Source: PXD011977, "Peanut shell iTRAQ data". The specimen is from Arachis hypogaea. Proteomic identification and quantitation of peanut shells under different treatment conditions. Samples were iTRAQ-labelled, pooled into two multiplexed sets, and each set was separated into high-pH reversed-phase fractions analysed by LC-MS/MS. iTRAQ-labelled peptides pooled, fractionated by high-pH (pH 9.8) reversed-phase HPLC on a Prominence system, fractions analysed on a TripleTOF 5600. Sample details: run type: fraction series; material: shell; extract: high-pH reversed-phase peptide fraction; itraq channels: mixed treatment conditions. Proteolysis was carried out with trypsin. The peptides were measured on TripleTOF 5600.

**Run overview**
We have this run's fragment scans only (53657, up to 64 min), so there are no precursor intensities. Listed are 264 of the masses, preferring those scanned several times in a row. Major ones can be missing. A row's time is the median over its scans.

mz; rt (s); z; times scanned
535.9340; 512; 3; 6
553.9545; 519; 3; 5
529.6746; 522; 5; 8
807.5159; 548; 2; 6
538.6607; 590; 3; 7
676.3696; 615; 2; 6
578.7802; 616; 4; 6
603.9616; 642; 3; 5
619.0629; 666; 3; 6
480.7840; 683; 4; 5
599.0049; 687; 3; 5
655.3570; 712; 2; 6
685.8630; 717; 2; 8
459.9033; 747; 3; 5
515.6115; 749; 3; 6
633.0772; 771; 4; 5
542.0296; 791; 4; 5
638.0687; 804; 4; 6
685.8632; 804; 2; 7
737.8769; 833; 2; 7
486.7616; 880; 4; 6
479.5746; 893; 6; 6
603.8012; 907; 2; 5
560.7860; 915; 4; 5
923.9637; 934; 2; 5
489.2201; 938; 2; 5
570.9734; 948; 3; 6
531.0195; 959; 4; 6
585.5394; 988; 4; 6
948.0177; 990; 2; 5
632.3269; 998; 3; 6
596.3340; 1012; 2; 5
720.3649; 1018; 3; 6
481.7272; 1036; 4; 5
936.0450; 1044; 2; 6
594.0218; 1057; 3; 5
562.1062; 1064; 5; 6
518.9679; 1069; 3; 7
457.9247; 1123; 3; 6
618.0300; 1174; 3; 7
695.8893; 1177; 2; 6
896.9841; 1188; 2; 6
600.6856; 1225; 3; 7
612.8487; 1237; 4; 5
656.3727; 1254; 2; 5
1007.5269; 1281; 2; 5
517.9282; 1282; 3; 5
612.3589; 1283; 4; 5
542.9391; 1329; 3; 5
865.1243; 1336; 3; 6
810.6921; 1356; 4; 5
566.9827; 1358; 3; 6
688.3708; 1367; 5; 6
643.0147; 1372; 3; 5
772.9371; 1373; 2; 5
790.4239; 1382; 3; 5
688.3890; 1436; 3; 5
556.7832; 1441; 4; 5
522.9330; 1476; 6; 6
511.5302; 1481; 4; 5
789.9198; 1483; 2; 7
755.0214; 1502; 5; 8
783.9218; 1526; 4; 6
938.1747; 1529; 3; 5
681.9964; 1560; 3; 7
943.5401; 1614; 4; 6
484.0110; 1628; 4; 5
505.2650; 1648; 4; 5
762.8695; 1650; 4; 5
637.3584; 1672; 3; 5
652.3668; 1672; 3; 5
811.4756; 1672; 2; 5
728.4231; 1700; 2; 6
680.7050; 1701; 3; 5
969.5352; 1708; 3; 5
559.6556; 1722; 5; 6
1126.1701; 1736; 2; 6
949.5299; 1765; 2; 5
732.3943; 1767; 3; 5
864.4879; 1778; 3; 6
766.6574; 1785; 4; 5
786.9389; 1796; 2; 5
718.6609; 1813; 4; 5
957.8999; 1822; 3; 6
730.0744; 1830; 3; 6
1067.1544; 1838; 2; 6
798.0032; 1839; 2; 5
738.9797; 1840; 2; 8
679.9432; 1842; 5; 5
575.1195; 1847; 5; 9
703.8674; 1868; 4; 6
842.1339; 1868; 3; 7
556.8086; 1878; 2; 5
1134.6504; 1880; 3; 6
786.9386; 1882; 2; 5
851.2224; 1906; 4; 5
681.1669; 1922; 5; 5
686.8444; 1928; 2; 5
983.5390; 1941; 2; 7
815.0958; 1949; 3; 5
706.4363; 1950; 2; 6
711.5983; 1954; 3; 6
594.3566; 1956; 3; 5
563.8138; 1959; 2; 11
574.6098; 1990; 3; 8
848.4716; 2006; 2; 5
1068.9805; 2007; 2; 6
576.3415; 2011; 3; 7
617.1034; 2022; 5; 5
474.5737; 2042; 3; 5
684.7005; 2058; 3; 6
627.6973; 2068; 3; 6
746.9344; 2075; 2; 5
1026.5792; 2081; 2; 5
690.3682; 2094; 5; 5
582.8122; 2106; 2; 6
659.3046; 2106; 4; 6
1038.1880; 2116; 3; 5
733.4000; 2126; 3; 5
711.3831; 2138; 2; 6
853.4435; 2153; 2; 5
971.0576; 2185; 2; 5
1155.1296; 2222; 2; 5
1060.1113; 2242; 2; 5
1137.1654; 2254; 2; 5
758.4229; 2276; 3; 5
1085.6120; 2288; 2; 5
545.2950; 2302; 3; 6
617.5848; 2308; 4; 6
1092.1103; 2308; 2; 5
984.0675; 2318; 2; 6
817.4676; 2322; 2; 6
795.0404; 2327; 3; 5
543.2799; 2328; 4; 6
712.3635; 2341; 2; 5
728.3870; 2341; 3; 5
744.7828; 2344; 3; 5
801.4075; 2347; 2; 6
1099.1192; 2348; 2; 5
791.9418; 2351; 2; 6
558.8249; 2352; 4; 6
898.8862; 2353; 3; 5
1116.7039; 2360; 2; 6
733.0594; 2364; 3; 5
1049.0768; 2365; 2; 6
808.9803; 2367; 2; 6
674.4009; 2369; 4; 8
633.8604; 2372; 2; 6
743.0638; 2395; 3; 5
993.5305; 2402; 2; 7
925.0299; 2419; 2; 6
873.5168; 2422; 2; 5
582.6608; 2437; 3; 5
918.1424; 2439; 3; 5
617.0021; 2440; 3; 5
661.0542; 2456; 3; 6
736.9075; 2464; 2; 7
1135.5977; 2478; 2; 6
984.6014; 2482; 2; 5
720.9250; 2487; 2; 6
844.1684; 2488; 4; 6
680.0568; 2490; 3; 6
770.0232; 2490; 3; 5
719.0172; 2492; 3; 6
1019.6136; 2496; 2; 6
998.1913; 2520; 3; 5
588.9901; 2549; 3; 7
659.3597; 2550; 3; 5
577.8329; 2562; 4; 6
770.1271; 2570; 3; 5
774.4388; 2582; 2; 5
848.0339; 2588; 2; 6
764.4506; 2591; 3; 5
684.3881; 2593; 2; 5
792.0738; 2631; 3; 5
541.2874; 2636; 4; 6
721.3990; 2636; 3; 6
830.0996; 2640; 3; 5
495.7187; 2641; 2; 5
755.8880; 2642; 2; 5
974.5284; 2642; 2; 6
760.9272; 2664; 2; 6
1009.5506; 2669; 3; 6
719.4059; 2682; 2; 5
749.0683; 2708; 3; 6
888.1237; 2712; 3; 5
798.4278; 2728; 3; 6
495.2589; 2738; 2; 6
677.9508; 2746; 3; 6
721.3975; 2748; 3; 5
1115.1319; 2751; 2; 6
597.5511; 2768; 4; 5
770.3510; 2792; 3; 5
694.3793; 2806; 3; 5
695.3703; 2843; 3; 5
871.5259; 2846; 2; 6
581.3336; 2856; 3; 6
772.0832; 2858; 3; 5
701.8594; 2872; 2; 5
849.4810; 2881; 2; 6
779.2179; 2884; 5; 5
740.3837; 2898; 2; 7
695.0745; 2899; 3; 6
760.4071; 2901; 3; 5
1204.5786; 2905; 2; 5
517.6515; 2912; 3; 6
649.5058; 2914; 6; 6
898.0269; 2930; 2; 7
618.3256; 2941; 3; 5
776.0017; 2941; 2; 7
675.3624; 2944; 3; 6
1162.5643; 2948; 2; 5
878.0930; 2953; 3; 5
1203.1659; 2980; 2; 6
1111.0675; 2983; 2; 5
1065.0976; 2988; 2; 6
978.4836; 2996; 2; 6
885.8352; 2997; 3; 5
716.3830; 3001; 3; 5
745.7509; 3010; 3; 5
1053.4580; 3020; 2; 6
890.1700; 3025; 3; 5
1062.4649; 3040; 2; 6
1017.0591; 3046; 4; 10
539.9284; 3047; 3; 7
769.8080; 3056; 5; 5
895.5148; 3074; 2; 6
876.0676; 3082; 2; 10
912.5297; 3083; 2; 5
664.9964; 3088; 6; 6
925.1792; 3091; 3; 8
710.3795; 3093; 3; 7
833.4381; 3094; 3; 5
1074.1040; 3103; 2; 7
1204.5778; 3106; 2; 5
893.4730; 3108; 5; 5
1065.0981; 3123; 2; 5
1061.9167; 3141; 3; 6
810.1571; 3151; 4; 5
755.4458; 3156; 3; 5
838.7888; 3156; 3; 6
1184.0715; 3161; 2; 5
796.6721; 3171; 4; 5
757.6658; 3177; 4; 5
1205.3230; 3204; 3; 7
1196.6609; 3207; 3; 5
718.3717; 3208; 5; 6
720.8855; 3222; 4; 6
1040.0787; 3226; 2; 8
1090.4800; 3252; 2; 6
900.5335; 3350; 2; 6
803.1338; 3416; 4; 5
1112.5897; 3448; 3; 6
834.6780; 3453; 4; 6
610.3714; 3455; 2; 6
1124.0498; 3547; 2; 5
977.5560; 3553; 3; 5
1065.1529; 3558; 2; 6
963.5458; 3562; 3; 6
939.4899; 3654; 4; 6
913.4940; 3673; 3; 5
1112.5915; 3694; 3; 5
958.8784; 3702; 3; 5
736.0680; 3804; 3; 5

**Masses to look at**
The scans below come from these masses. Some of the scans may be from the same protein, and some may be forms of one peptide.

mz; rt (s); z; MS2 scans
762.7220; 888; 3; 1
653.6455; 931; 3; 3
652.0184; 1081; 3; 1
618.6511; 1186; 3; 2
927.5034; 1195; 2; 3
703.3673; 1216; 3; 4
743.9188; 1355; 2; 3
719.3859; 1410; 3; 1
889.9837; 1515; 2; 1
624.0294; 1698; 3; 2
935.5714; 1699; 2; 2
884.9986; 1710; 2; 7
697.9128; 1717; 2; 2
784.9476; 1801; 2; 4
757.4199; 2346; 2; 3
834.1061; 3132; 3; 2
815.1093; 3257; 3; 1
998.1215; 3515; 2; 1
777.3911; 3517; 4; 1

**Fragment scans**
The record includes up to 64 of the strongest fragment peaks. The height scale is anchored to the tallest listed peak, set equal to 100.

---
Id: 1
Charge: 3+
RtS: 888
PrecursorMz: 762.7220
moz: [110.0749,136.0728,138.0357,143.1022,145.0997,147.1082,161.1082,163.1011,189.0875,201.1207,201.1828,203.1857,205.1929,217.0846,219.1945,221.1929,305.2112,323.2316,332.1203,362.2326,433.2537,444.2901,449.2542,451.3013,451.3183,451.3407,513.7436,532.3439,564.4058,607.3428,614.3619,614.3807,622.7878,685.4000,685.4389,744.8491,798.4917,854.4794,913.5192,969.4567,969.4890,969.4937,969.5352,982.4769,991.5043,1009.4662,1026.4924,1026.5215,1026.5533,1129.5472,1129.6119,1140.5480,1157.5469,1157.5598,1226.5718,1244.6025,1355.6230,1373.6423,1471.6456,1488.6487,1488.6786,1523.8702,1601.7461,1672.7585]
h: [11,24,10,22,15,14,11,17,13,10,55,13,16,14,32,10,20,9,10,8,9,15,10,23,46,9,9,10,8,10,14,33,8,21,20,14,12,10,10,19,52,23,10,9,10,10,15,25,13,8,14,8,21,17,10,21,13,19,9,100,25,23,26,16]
Peak identities:
* 451.3183 = y_1
* 614.3807 = y_2
* 798.4917 = y_4
* 913.5192 = y_5
* 1129.6119 = y_7
* 854.4794 = b_4
* 969.4937 = b_5
* 1026.5215 = b_6
* 1157.5598 = b_7
* 1244.6025 = b_8
* 622.7878 = b_8++
* 1373.6423 = b_9
* 1488.6487 = b_10
* 1601.7461 = b_11
* 1672.7585 = b_12
* 607.3428 = b_2-NH3
* 1140.5480 = b_7-NH3
* 1226.5718 = b_8-H2O
* 1355.6230 = b_9-H2O
* 1471.6456 = b_10-NH3
* 136.0728 = immonium Y
* 305.2112 = tag ion
ID: [iTRAQ8plex]-RYTEN[Deamidated]GMSEDLAYK[iTRAQ8plex] (0.98)

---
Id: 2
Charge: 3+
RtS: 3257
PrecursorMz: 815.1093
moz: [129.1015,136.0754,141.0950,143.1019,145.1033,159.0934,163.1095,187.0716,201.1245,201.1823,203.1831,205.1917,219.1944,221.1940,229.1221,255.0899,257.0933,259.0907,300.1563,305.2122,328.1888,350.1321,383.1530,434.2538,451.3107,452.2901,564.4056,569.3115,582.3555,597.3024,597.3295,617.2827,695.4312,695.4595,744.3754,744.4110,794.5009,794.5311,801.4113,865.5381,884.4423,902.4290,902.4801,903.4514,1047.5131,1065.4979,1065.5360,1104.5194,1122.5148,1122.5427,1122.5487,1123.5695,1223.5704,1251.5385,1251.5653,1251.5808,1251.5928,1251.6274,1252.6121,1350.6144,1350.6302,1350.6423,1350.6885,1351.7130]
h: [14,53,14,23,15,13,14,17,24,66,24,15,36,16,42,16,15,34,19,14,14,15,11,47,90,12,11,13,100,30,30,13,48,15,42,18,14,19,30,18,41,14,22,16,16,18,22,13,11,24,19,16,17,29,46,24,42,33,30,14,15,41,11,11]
Peak identities:
* 451.3107 = y_1
* 582.3555 = y_2
* 695.4312 = y_3
* 794.5009 = y_4
* 865.5381 = y_5
* 434.2538 = b_1
* 597.3295 = b_2
* 744.3754 = b_3
* 801.4113 = b_4
* 1065.5360 = b_6
* 1122.5427 = b_7
* 1251.5808 = b_8
* 1350.6423 = b_9
* 884.4423 = b_5-H2O
* 1047.5131 = b_6-H2O
* 1104.5194 = b_7-H2O
* 569.3115 = a_2
* 187.0716 = GE internal
* 300.1563 = VEA internal
* 350.1321 = YGE internal
* 136.0754 = immonium Y
* 305.2122 = tag ion
ID: [iTRAQ8plex]-EYFGTYGEVVEAVIMK[iTRAQ8plex] (0.99)

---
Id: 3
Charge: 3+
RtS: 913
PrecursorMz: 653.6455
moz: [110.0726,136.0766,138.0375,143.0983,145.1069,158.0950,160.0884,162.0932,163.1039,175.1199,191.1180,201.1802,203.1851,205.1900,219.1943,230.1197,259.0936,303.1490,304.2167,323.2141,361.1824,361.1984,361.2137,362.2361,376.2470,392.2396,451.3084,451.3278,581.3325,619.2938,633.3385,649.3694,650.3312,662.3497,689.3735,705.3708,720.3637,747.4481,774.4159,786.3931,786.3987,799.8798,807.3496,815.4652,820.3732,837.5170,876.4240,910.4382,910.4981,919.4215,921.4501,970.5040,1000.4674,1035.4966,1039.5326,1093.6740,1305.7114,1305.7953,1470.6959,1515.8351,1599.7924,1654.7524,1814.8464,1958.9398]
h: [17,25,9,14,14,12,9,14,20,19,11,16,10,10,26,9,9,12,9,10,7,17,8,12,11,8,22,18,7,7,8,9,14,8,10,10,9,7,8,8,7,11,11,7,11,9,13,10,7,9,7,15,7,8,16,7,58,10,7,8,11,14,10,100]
Peak identities:
* 175.1199 = y_1
* 361.1984 = y_2
* 619.2938 = y_4
* 807.3496 = y_6
* 376.2470 = b_1
* 799.8798 = b_11++
* 158.0950 = y_1-NH3
* 1958.9398 = prec
* 136.0766 = immonium Y
ID: [iTRAQ8plex]-ANYRDDLSTEEWR (0.90)

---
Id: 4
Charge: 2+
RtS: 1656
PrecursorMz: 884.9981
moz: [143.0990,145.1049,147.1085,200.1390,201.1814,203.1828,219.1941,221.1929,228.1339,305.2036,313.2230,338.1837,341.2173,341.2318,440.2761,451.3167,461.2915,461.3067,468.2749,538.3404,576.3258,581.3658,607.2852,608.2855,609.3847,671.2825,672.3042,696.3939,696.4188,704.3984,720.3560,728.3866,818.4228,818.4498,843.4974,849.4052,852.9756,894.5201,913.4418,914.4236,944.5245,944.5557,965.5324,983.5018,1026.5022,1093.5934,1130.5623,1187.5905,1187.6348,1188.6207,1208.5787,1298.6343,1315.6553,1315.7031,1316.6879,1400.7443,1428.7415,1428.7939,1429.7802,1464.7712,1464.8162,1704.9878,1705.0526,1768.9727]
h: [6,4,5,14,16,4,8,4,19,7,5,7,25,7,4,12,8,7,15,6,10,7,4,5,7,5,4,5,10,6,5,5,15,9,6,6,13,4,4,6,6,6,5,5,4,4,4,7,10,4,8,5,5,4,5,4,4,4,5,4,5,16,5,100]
Peak identities:
* 451.3167 = y_1
* 609.3847 = y_3
* 894.5201 = y_6
* 1188.6207 = y_8
* 468.2749 = b_1
* 581.3658 = b_2
* 728.3866 = b_3
* 440.2761 = a_1
* 1768.9727 = prec
ID: [iTRAQ8plex]-YLM[Oxidation]FGDISAK[iTRAQ8plex] (0.90)

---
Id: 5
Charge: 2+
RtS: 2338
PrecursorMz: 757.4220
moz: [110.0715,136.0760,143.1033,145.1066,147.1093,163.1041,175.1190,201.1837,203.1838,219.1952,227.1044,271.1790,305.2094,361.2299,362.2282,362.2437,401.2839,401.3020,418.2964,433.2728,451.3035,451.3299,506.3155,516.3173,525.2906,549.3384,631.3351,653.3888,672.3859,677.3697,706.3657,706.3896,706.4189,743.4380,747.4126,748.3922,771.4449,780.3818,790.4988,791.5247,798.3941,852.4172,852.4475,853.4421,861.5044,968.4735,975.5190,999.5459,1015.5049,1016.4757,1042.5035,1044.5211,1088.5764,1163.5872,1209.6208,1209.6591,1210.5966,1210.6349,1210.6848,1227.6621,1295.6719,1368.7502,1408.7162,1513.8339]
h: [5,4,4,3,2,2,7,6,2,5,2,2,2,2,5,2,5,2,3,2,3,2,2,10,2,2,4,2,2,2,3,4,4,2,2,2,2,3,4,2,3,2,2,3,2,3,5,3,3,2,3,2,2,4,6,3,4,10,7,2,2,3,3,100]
Peak identities:
* 175.1190 = y_1
* 506.3155 = y_4
* 706.3896 = y_6
* 968.4735 = y_8
* 362.2282 = b_1
* 433.2728 = b_2
* 271.1790 = y_2-NH3
* 1513.8339 = prec
ID: [iTRAQ8plex]-GALFDAEFALR (0.90)

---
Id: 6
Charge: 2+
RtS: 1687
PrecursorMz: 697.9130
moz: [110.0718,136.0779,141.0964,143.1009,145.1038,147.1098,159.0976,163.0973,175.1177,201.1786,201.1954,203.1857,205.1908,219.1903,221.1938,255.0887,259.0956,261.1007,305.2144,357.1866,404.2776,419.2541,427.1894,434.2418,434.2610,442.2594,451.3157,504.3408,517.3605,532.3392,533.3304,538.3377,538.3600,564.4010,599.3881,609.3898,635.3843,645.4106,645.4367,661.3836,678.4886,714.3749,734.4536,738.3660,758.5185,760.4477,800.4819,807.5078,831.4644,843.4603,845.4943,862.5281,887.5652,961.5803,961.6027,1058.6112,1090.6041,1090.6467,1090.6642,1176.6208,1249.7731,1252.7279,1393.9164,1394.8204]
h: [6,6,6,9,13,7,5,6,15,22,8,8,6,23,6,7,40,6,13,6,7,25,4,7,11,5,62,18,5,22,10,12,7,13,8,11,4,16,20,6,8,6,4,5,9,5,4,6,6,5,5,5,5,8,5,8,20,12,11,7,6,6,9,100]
Peak identities:
* 175.1177 = y_1
* 635.3843 = y_5
* 734.4536 = y_6
* 862.5281 = y_7
* 961.5803 = y_8
* 434.2610 = b_1
* 533.3304 = b_2
* 661.3836 = b_3
* 760.4477 = b_4
* 845.4943 = y_7-NH3
* 1090.6041 = b_7-NH3
* 1394.8204 = prec
* 136.0779 = immonium Y
* 305.2144 = tag ion
ID: [iTRAQ8plex]-EVQVAYLLR (0.90)

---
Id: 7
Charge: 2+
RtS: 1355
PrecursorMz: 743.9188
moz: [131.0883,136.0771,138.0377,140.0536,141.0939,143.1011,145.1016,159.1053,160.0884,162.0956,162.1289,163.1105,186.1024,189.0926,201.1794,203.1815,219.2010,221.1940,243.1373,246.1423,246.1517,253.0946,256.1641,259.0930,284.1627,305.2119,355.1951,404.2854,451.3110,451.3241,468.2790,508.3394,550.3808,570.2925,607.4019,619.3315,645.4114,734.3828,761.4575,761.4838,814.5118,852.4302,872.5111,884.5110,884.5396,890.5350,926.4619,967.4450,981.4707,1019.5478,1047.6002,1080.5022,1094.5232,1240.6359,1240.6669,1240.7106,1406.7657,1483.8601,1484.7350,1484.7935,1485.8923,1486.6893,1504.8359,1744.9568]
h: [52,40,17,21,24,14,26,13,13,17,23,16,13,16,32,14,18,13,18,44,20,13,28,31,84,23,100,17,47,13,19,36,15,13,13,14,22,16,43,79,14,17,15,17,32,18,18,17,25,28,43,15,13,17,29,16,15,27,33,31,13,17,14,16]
Peak identities:
* 451.3241 = y_1
* 508.3394 = y_2
* 607.4019 = y_3
* 761.4838 = y_5
* 890.5350 = y_6
* 1019.5478 = y_7
* 284.1627 = b_3
* 355.1951 = b_4
* 468.2790 = b_5
* 872.5111 = y_6-H2O
* 256.1641 = a_3
* 305.2119 = tag ion
ID: [Acetyl]-AGIAIEEPGVGK[iTRAQ8plex] (0.99)

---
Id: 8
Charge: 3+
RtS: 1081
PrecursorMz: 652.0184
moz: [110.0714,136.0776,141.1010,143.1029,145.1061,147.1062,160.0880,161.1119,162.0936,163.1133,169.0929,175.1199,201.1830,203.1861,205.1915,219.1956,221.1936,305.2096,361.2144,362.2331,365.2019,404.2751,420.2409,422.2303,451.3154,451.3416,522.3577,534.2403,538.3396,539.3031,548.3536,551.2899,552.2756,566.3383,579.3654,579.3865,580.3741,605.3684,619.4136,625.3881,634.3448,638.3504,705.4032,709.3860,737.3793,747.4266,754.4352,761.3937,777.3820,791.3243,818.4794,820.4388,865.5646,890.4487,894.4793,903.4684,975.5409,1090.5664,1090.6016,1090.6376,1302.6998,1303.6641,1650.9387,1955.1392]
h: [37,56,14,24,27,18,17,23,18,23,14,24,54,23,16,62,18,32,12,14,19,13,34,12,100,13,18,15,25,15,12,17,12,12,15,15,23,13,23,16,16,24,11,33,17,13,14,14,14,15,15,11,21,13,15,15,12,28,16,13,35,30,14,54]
Peak identities:
* 451.3154 = y_1
* 538.3396 = y_2
* 625.3881 = y_3
* 754.4352 = y_4
* 638.3504 = b_3
* 709.3860 = b_4
* 136.0776 = immonium Y
ID: [iTRAQ8plex]-FGEAYEQAESSK[iTRAQ8plex] (0.85)

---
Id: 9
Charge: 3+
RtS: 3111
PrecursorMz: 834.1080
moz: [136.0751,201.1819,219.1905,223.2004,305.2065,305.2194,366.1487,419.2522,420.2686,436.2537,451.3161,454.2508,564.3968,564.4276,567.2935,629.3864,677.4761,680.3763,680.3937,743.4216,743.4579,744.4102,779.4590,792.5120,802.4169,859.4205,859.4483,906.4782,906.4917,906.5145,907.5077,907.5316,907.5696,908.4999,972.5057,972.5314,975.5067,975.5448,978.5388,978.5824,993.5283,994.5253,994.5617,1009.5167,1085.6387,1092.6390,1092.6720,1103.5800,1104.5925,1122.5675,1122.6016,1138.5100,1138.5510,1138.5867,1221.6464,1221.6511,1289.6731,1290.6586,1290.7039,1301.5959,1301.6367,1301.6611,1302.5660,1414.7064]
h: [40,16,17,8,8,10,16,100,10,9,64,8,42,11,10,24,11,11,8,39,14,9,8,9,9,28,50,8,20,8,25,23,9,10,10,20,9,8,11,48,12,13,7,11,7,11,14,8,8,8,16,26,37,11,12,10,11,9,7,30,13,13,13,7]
Peak identities:
* 802.4169 = y_7
* 859.4483 = y_8
* 972.5314 = y_9
* 436.2537 = b_1
* 567.2935 = b_2
* 680.3763 = b_3
* 779.4590 = b_4
* 1009.5167 = b_6
* 1138.5510 = b_7
* 1301.5959 = b_8
* 1414.7064 = b_9
* 136.0751 = immonium Y
ID: [iTRAQ8plex]-MMIVDDEYIIIGSANINQR as its M+1 isotope (0.90)

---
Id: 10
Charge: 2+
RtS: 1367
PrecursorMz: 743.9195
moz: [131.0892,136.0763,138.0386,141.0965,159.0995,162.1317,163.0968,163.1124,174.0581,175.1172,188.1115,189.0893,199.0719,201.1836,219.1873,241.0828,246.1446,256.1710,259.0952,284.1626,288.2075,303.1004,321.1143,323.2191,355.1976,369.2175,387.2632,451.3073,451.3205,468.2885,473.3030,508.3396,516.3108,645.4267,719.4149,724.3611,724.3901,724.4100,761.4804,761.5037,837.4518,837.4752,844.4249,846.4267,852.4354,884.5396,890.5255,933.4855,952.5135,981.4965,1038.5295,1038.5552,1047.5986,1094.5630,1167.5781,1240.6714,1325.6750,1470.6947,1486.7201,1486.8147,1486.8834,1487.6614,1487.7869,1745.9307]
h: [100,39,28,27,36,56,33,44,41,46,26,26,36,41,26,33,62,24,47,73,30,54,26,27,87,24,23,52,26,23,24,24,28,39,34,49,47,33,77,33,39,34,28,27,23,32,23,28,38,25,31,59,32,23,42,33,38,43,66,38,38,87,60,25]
The same precursor as scan 7 and at about the same time. Shared peaks include scan 7's b_3, b_4, b_5, y_1, y_2, y_5 and y_6.
Peak identities:
* 451.3205 = y_1
* 508.3396 = y_2
* 761.4804 = y_5
* 890.5255 = y_6
* 284.1626 = b_3
* 355.1976 = b_4
* 468.2885 = b_5
ID: [Acetyl]-AGIAIEEPGVGK[iTRAQ8plex] (0.90)

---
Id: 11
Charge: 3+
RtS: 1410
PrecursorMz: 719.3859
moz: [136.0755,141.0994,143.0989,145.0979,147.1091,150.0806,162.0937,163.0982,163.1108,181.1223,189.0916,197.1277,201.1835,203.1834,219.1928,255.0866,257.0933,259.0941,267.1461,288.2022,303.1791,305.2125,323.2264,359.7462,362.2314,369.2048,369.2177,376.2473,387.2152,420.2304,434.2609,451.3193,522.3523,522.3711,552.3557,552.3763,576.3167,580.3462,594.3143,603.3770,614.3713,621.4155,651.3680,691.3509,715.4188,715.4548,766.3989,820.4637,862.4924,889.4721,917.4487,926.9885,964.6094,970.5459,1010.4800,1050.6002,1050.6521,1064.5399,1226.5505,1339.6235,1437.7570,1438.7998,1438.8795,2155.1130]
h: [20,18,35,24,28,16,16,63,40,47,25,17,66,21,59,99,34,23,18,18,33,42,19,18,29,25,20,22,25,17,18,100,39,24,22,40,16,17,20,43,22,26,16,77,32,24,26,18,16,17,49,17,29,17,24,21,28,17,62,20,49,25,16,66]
Peak identities:
* 451.3193 = y_1
* 522.3523 = y_2
* 621.4155 = y_3
* 359.7462 = y_4++
* 362.2314 = b_1
* 580.3462 = b_3
* 651.3680 = b_4
* 766.3989 = b_5
* 1010.4800 = b_7
* 1226.5505 = b_9
* 1339.6235 = b_10
* 889.4721 = y_14-NH3++
* 552.3557 = a_3
* 305.2125 = tag ion
ID: [iTRAQ8plex]-GAFADEDSELVPVAK[iTRAQ8plex] (0.99)

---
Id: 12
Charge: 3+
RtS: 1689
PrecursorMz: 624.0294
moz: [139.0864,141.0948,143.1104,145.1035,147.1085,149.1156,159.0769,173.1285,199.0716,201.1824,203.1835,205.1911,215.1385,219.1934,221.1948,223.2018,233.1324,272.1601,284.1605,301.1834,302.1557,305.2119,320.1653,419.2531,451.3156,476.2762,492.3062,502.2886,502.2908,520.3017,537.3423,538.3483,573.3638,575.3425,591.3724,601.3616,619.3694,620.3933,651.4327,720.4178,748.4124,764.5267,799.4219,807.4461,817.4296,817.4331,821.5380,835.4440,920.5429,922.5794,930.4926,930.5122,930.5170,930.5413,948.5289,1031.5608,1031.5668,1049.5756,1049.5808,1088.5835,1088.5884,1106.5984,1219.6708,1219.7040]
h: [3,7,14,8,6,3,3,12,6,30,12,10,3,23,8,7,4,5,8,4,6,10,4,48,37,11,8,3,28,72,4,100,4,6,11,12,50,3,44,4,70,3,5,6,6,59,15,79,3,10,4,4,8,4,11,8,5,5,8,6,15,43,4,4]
Peak identities:
* 451.3156 = y_1
* 538.3483 = y_2
* 651.4327 = y_3
* 821.5380 = y_5
* 922.5794 = y_6
* 419.2531 = b_1
* 520.3017 = b_2
* 619.3694 = b_3
* 748.4124 = b_4
* 835.4440 = b_5
* 948.5289 = b_6
* 1049.5756 = b_7
* 1106.5984 = b_8
* 1219.6708 = b_9
* 502.2908 = b_2-H2O
* 601.3616 = b_3-H2O
* 817.4331 = b_5-H2O
* 930.5170 = b_6-H2O
* 1031.5668 = b_7-H2O
* 1088.5884 = b_8-H2O
* 492.3062 = a_2
* 591.3724 = a_3
* 720.4178 = a_4
* 807.4461 = a_5
* 159.0769 = TG internal
* 215.1385 = IT internal
* 272.1601 = ITG internal
* 305.2119 = tag ion
ID: [iTRAQ8plex]-NTVESITGIISK[iTRAQ8plex] (0.99)

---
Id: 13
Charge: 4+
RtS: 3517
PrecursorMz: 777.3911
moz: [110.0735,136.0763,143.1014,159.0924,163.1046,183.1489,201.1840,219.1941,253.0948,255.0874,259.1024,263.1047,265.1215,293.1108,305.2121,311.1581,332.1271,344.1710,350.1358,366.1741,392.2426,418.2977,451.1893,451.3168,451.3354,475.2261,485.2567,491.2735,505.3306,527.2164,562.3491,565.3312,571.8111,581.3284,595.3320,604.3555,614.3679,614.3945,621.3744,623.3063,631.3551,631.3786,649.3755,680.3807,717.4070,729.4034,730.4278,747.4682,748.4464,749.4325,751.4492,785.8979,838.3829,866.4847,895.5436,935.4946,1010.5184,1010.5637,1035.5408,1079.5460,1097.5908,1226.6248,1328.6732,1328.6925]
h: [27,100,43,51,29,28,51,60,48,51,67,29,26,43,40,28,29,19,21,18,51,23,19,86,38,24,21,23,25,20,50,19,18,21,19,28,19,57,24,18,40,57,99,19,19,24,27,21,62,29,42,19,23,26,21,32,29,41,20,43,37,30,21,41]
Peak identities:
* 451.3168 = y_1
* 751.4492 = y_3
* 571.8111 = y_6++
* 1328.6732 = y_8
* 785.8979 = y_10++
* 392.2426 = b_1
* 505.3306 = b_2
* 562.3491 = b_3
* 649.3755 = b_4
* 748.4464 = b_5
* 1010.5637 = b_7
* 1097.5908 = b_8
* 631.3786 = b_4-H2O
* 730.4278 = b_5-H2O
* 1079.5460 = b_8-H2O
* 1226.6248 = b_9-H2O
* 350.1358 = FDS internal
* 366.1741 = LDH internal
* 527.2164 = SFYE internal
* 110.0735 = immonium H
* 136.0763 = immonium Y
* 305.2121 = tag ion
ID: [iTRAQ8plex]-SLGSVFDSFYELEGEYLDHYK[iTRAQ8plex] (0.99)

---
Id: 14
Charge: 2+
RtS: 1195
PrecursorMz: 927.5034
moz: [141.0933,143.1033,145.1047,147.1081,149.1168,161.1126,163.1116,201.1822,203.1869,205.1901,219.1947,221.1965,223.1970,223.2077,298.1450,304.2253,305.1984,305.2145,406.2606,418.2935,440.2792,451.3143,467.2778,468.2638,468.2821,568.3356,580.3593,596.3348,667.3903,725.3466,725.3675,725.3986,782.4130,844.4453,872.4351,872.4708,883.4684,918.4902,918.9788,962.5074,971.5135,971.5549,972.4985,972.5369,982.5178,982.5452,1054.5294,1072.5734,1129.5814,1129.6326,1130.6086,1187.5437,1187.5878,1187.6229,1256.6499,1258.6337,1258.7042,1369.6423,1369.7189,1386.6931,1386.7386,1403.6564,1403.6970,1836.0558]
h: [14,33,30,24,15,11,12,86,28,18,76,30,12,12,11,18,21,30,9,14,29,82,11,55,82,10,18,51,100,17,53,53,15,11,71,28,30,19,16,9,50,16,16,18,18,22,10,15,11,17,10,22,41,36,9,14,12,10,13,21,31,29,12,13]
Peak identities:
* 451.3143 = y_1
* 580.3593 = y_2
* 667.3903 = y_3
* 782.4130 = y_4
* 883.4684 = y_5
* 982.5452 = y_6
* 1258.6337 = y_8
* 1386.6931 = y_9
* 468.2821 = b_1
* 596.3348 = b_2
* 725.3675 = b_3
* 872.4351 = b_4
* 971.5135 = b_5
* 1072.5734 = b_6
* 1187.5878 = b_7
* 1403.6564 = b_9
* 440.2792 = a_1
* 568.3356 = a_2
* 844.4453 = a_4
* 918.4902 = prec-H2O++
* 918.9788 = prec-NH3++
* 305.2145 = tag ion
ID: [iTRAQ8plex]-YQEFVTDSEK[iTRAQ8plex] (0.99)

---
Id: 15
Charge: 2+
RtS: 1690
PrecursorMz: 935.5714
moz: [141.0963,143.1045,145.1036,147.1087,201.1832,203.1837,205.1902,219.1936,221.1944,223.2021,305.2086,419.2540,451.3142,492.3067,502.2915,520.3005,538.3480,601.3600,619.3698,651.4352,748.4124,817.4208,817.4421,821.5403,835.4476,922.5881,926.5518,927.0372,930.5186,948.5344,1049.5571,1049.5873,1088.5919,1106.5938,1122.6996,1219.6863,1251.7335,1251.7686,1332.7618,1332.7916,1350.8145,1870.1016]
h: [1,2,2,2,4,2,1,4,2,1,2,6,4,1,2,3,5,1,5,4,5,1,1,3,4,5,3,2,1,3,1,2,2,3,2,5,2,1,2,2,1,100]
The same neutral mass as scan 12, in a different charge state and at about the same time. Recurring here: scan 12's b_7, b_8, b_9, y_1, y_2, y_3, y_5 and y_6.
Peak identities:
* 451.3142 = y_1
* 538.3480 = y_2
* 651.4352 = y_3
* 821.5403 = y_5
* 922.5881 = y_6
* 1122.6996 = y_8
* 1251.7335 = y_9
* 1350.8145 = y_10
* 419.2540 = b_1
* 520.3005 = b_2
* 619.3698 = b_3
* 748.4124 = b_4
* 835.4476 = b_5
* 948.5344 = b_6
* 1049.5873 = b_7
* 1106.5938 = b_8
* 1219.6863 = b_9
* 1332.7618 = b_10
* 1332.7916 = y_10-H2O
* 502.2915 = b_2-H2O
* 601.3600 = b_3-H2O
* 817.4421 = b_5-H2O
* 930.5186 = b_6-H2O
* 1088.5919 = b_8-H2O
* 492.3067 = a_2
* 926.5518 = prec-H2O++
* 927.0372 = prec-NH3++
* 1870.1016 = prec
ID: [iTRAQ8plex]-NTVESITGIISK[iTRAQ8plex] (0.99)

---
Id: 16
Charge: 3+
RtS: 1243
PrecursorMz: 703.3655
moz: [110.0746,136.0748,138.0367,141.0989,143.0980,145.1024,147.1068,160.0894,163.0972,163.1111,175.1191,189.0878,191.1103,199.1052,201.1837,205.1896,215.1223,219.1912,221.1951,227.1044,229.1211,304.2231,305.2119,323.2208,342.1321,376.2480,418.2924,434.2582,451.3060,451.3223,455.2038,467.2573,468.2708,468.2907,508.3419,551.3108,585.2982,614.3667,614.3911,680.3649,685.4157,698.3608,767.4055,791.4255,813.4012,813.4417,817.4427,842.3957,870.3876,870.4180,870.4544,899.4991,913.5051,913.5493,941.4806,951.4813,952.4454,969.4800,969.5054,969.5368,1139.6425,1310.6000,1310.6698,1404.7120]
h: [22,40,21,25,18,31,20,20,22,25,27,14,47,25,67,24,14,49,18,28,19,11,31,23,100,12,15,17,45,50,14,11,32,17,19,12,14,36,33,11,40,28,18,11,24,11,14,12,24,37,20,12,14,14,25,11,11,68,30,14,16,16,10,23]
Peak identities:
* 451.3223 = y_1
* 614.3911 = y_2
* 685.4157 = y_3
* 1139.6425 = y_7
* 468.2708 = b_1
* 698.3608 = b_3
* 813.4012 = b_4
* 870.4180 = b_5
* 969.4800 = b_6
* 1310.6000 = b_9
* 551.3108 = b_2-H2O
* 680.3649 = b_3-H2O
* 951.4813 = b_6-H2O
* 952.4454 = b_6-NH3
* 342.1321 = PED internal
* 136.0748 = immonium Y
* 305.2119 = tag ion
ID: [iTRAQ8plex]-YTEN[Deamidated]GVPEDLAYK[iTRAQ8plex] (0.99)

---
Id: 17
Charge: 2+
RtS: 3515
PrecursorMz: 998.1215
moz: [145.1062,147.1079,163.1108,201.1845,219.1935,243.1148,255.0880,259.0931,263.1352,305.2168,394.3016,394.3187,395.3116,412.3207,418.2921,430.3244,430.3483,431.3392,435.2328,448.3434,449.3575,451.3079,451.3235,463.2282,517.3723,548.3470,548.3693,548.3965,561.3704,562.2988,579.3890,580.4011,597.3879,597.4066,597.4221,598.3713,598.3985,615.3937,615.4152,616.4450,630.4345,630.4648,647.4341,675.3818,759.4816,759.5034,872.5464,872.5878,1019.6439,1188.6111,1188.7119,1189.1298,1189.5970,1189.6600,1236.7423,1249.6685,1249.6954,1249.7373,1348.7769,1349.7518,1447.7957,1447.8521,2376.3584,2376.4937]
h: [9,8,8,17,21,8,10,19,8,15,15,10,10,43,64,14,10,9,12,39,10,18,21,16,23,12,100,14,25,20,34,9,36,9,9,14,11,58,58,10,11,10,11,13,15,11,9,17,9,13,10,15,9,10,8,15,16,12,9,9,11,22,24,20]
Peak identities:
* 451.3235 = y_1
* 548.3693 = y_2
* 647.4341 = y_3
* 418.2921 = b_1
* 517.3723 = b_2
* 759.4816 = b_4
* 872.5878 = b_5
* 1019.6439 = b_6
* 1249.6954 = b_8
* 1348.7769 = b_9
* 1447.8521 = b_10
ID: [iTRAQ8plex]-IVIELFDDVVPK[iTRAQ8plex] (0.99)

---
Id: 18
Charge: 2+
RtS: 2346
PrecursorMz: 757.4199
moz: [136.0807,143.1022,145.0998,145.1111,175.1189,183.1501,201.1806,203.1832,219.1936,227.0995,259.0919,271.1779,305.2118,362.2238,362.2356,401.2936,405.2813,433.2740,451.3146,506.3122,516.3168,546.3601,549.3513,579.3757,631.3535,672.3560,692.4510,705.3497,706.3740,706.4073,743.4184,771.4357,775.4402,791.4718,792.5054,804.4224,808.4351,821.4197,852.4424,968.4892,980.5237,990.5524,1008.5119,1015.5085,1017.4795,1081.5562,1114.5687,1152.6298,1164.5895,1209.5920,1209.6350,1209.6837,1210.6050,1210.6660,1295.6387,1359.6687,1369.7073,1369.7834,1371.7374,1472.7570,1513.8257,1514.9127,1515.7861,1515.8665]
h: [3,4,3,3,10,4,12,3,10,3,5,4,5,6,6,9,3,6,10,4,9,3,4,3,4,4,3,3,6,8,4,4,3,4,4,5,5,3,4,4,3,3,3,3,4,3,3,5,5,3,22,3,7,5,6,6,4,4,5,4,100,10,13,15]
Same precursor as scan 5 and at about the same time. Shared peaks include that scan's b_1, b_2, y_1, y_4 and y_8.
Peak identities:
* 175.1189 = y_1
* 506.3122 = y_4
* 821.4197 = y_7
* 968.4892 = y_8
* 1081.5562 = y_9
* 362.2356 = b_1
* 433.2740 = b_2
* 546.3601 = b_3
* 271.1779 = y_2-NH3
* 405.2813 = a_2
* 305.2118 = tag ion
ID: [iTRAQ8plex]-GALFDAEFALR (0.90)

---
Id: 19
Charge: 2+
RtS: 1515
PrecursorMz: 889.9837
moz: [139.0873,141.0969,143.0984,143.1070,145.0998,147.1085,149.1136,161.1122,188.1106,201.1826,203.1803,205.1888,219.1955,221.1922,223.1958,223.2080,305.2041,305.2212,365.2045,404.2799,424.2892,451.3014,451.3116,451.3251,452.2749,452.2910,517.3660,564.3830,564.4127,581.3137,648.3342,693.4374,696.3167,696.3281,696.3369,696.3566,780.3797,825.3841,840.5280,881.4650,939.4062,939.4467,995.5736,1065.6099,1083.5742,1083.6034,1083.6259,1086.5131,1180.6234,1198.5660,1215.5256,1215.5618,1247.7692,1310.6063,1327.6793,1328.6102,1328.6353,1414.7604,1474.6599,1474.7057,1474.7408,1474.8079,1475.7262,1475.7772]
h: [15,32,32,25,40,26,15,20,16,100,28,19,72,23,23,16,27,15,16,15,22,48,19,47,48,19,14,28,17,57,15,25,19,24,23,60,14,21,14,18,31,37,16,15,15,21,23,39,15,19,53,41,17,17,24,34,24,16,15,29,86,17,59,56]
Peak identities:
* 451.3116 = y_1
* 564.4127 = y_2
* 693.4374 = y_3
* 840.5280 = y_4
* 1083.6034 = y_6
* 1327.6793 = y_8
* 452.2749 = b_1
* 581.3137 = b_2
* 696.3566 = b_3
* 825.3841 = b_4
* 939.4467 = b_5
* 1086.5131 = b_6
* 1215.5618 = b_7
* 1328.6353 = b_8
* 1065.6099 = y_6-H2O
* 1180.6234 = y_7-H2O
* 1310.6063 = b_8-H2O
* 424.2892 = a_1
* 881.4650 = prec-NH3++
ID: [iTRAQ8plex]-FEDENFELK[iTRAQ8plex] (0.99)

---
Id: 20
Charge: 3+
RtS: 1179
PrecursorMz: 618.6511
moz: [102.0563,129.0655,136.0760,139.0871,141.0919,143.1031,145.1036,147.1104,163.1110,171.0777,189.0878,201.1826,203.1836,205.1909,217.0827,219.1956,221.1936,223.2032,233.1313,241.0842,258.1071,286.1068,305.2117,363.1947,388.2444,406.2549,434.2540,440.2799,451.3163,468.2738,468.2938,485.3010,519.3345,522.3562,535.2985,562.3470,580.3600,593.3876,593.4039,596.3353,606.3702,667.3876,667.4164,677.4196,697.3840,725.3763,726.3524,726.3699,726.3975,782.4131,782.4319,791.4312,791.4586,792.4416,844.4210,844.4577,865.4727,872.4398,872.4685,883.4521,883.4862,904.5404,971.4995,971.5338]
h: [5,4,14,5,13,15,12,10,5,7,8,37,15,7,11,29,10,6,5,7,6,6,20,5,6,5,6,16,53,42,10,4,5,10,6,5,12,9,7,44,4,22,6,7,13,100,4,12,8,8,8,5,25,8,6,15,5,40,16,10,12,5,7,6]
Same neutral mass as scan 14, in a different charge state and at about the same time. Recurring here: that scan's b_3, b_4, b_5, y_1, y_2, y_3, y_4 and y_5.
Peak identities:
* 451.3163 = y_1
* 580.3600 = y_2
* 667.3876 = y_3
* 782.4131 = y_4
* 883.4521 = y_5
* 468.2738 = b_1
* 596.3353 = b_2
* 725.3763 = b_3
* 872.4398 = b_4
* 971.4995 = b_5
* 562.3470 = y_2-H2O
* 440.2799 = a_1
* 697.3840 = a_3
* 189.0878 = TD-CO internal
* 217.0827 = TD internal
* 258.1071 = QE internal
* 136.0760 = immonium Y
* 305.2117 = tag ion
ID: [iTRAQ8plex]-YQEFVTDSEK[iTRAQ8plex] (0.99)

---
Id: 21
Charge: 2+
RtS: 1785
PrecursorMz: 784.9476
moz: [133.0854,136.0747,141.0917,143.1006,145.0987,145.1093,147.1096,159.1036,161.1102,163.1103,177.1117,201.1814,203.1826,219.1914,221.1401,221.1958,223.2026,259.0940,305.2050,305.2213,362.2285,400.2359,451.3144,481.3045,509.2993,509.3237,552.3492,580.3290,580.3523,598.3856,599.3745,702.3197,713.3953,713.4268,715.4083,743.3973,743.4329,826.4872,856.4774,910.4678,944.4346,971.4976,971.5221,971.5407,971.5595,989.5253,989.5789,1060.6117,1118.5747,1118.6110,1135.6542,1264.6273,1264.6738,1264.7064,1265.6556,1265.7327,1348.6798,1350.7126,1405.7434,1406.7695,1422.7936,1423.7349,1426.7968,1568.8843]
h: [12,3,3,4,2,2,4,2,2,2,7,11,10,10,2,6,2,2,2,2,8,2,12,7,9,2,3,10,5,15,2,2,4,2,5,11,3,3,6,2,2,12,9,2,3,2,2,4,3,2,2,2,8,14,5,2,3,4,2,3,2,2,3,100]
Peak identities:
* 451.3144 = y_1
* 598.3856 = y_2
* 713.4268 = y_3
* 826.4872 = y_4
* 989.5789 = y_5
* 1060.6117 = y_6
* 362.2285 = b_1
* 509.2993 = b_2
* 580.3290 = b_3
* 743.3973 = b_4
* 856.4774 = b_5
* 971.5221 = b_6
* 1118.5747 = b_7
* 971.5595 = y_5-H2O
* 481.3045 = a_2
* 552.3492 = a_3
* 715.4083 = a_4
* 1568.8843 = prec
* 136.0747 = immonium Y
ID: [iTRAQ8plex]-GFAYIDFK[iTRAQ8plex] (0.99)

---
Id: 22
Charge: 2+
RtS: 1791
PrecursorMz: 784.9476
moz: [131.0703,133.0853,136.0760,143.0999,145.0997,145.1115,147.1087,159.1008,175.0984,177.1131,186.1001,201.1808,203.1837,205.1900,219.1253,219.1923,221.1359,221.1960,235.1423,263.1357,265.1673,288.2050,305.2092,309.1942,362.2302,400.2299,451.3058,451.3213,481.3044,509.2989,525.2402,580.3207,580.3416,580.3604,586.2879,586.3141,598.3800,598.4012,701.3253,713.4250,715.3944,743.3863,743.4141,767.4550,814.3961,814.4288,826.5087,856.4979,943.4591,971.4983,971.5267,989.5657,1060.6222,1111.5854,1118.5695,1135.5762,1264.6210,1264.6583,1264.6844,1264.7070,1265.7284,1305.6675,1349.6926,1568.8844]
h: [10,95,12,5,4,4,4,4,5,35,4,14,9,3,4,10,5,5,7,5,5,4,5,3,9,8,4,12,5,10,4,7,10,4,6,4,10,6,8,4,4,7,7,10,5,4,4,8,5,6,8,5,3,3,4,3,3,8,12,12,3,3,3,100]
The same precursor as scan 21 and at about the same time. Shared peaks include scan 21's b_4, b_6, b_7, y_1, y_2, y_3, y_5 and y_6.
Peak identities:
* 451.3213 = y_1
* 598.3800 = y_2
* 713.4250 = y_3
* 826.5087 = y_4
* 989.5657 = y_5
* 1060.6222 = y_6
* 362.2302 = b_1
* 509.2989 = b_2
* 580.3416 = b_3
* 743.4141 = b_4
* 856.4979 = b_5
* 971.5267 = b_6
* 1118.5695 = b_7
* 481.3044 = a_2
* 136.0760 = immonium Y
ID: [iTRAQ8plex]-GFAYIDFK[iTRAQ8plex] (0.99)

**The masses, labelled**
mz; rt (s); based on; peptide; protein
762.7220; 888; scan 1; [iTRAQ8plex]-RYTEN[Deamidated]GMSEDLAYK[iTRAQ8plex]; Ketol-acid reductoisomerase, chloroplastic (A0A445A4W1)
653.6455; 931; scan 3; [iTRAQ8plex]-ANYRDDLSTEEWR; Eukaryotic translation initiation factor 5B (A0A445BDH9)
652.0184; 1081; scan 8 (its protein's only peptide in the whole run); [iTRAQ8plex]-FGEAYEQAESSK[iTRAQ8plex]; Trihelix transcription factor (A0A444XH78) (rests on one peptide)
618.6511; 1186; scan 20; [iTRAQ8plex]-YQEFVTDSEK[iTRAQ8plex]; Uncharacterized protein (A0A445CIH8)
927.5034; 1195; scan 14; [iTRAQ8plex]-YQEFVTDSEK[iTRAQ8plex]; Uncharacterized protein (A0A445CIH8)
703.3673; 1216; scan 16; [iTRAQ8plex]-YTEN[Deamidated]GVPEDLAYK[iTRAQ8plex]; a variant or close relative of Ketol-acid reductoisomerase, chloroplastic (A0A445A4W1)
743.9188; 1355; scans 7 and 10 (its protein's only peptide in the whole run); [Acetyl]-AGIAIEEPGVGK[iTRAQ8plex]; MATH domain-containing protein (A0A445EDQ8) (rests on one peptide)
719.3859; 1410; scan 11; [iTRAQ8plex]-GAFADEDSELVPVAK[iTRAQ8plex]; Eukaryotic translation initiation factor 5B (A0A445BDH9)
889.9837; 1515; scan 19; [iTRAQ8plex]-FEDENFELK[iTRAQ8plex]; peptidylprolyl isomerase (A0A445B0K5)
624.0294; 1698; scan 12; [iTRAQ8plex]-NTVESITGIISK[iTRAQ8plex]; Ketol-acid reductoisomerase, chloroplastic (A0A445A4W1)
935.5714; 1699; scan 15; [iTRAQ8plex]-NTVESITGIISK[iTRAQ8plex]; Ketol-acid reductoisomerase, chloroplastic (A0A445A4W1)
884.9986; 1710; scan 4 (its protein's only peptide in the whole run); [iTRAQ8plex]-YLM[Oxidation]FGDISAK[iTRAQ8plex]; Aldehyde dehydrogenase domain-containing protein (A0A445B037) (rests on one peptide)
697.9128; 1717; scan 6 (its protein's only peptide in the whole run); [iTRAQ8plex]-EVQVAYLLR; chorismate mutase (A0A444X8F9) (rests on one peptide)
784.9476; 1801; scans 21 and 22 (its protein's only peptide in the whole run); [iTRAQ8plex]-GFAYIDFK[iTRAQ8plex]; RRM domain-containing protein (A0A445DJ34) (rests on one peptide)
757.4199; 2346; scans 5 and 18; [iTRAQ8plex]-GALFDAEFALR; peptidylprolyl isomerase (A0A445B0K5)
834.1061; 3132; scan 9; [iTRAQ8plex]-MMIVDDEYIIIGSANINQR as its M+1 isotope; plda2
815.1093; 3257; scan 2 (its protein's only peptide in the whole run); [iTRAQ8plex]-EYFGTYGEVVEAVIMK[iTRAQ8plex]; RRM domain-containing protein (A0A444YFV6) (rests on one peptide)
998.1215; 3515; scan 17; [iTRAQ8plex]-IVIELFDDVVPK[iTRAQ8plex]; peptidylprolyl isomerase (A0A445B0K5)
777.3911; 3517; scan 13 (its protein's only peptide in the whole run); [iTRAQ8plex]-SLGSVFDSFYELEGEYLDHYK[iTRAQ8plex]; Glycosyltransferase (A0A444ZAC6) (rests on one peptide)

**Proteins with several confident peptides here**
- Scans 1, 12, 15 and 16: 3 peptides of Ketol-acid reductoisomerase, chloroplastic (Ahy_B03g066672, A0A445A4W1) or of its close relatives.
- Scans 3 and 11: 2 peptides of Eukaryotic translation initiation factor 5B (Ahy_A09g041678, A0A445BDH9). These scans cover residues 725-739 and 1380-1392 of its 1404 residues.
- Scans 5, 17, 18 and 19: 3 peptides of peptidylprolyl isomerase (Ahy_A10g046807, A0A445B0K5). These scans cover residues 20-31, 91-99 and 282-292 of its 361 residues.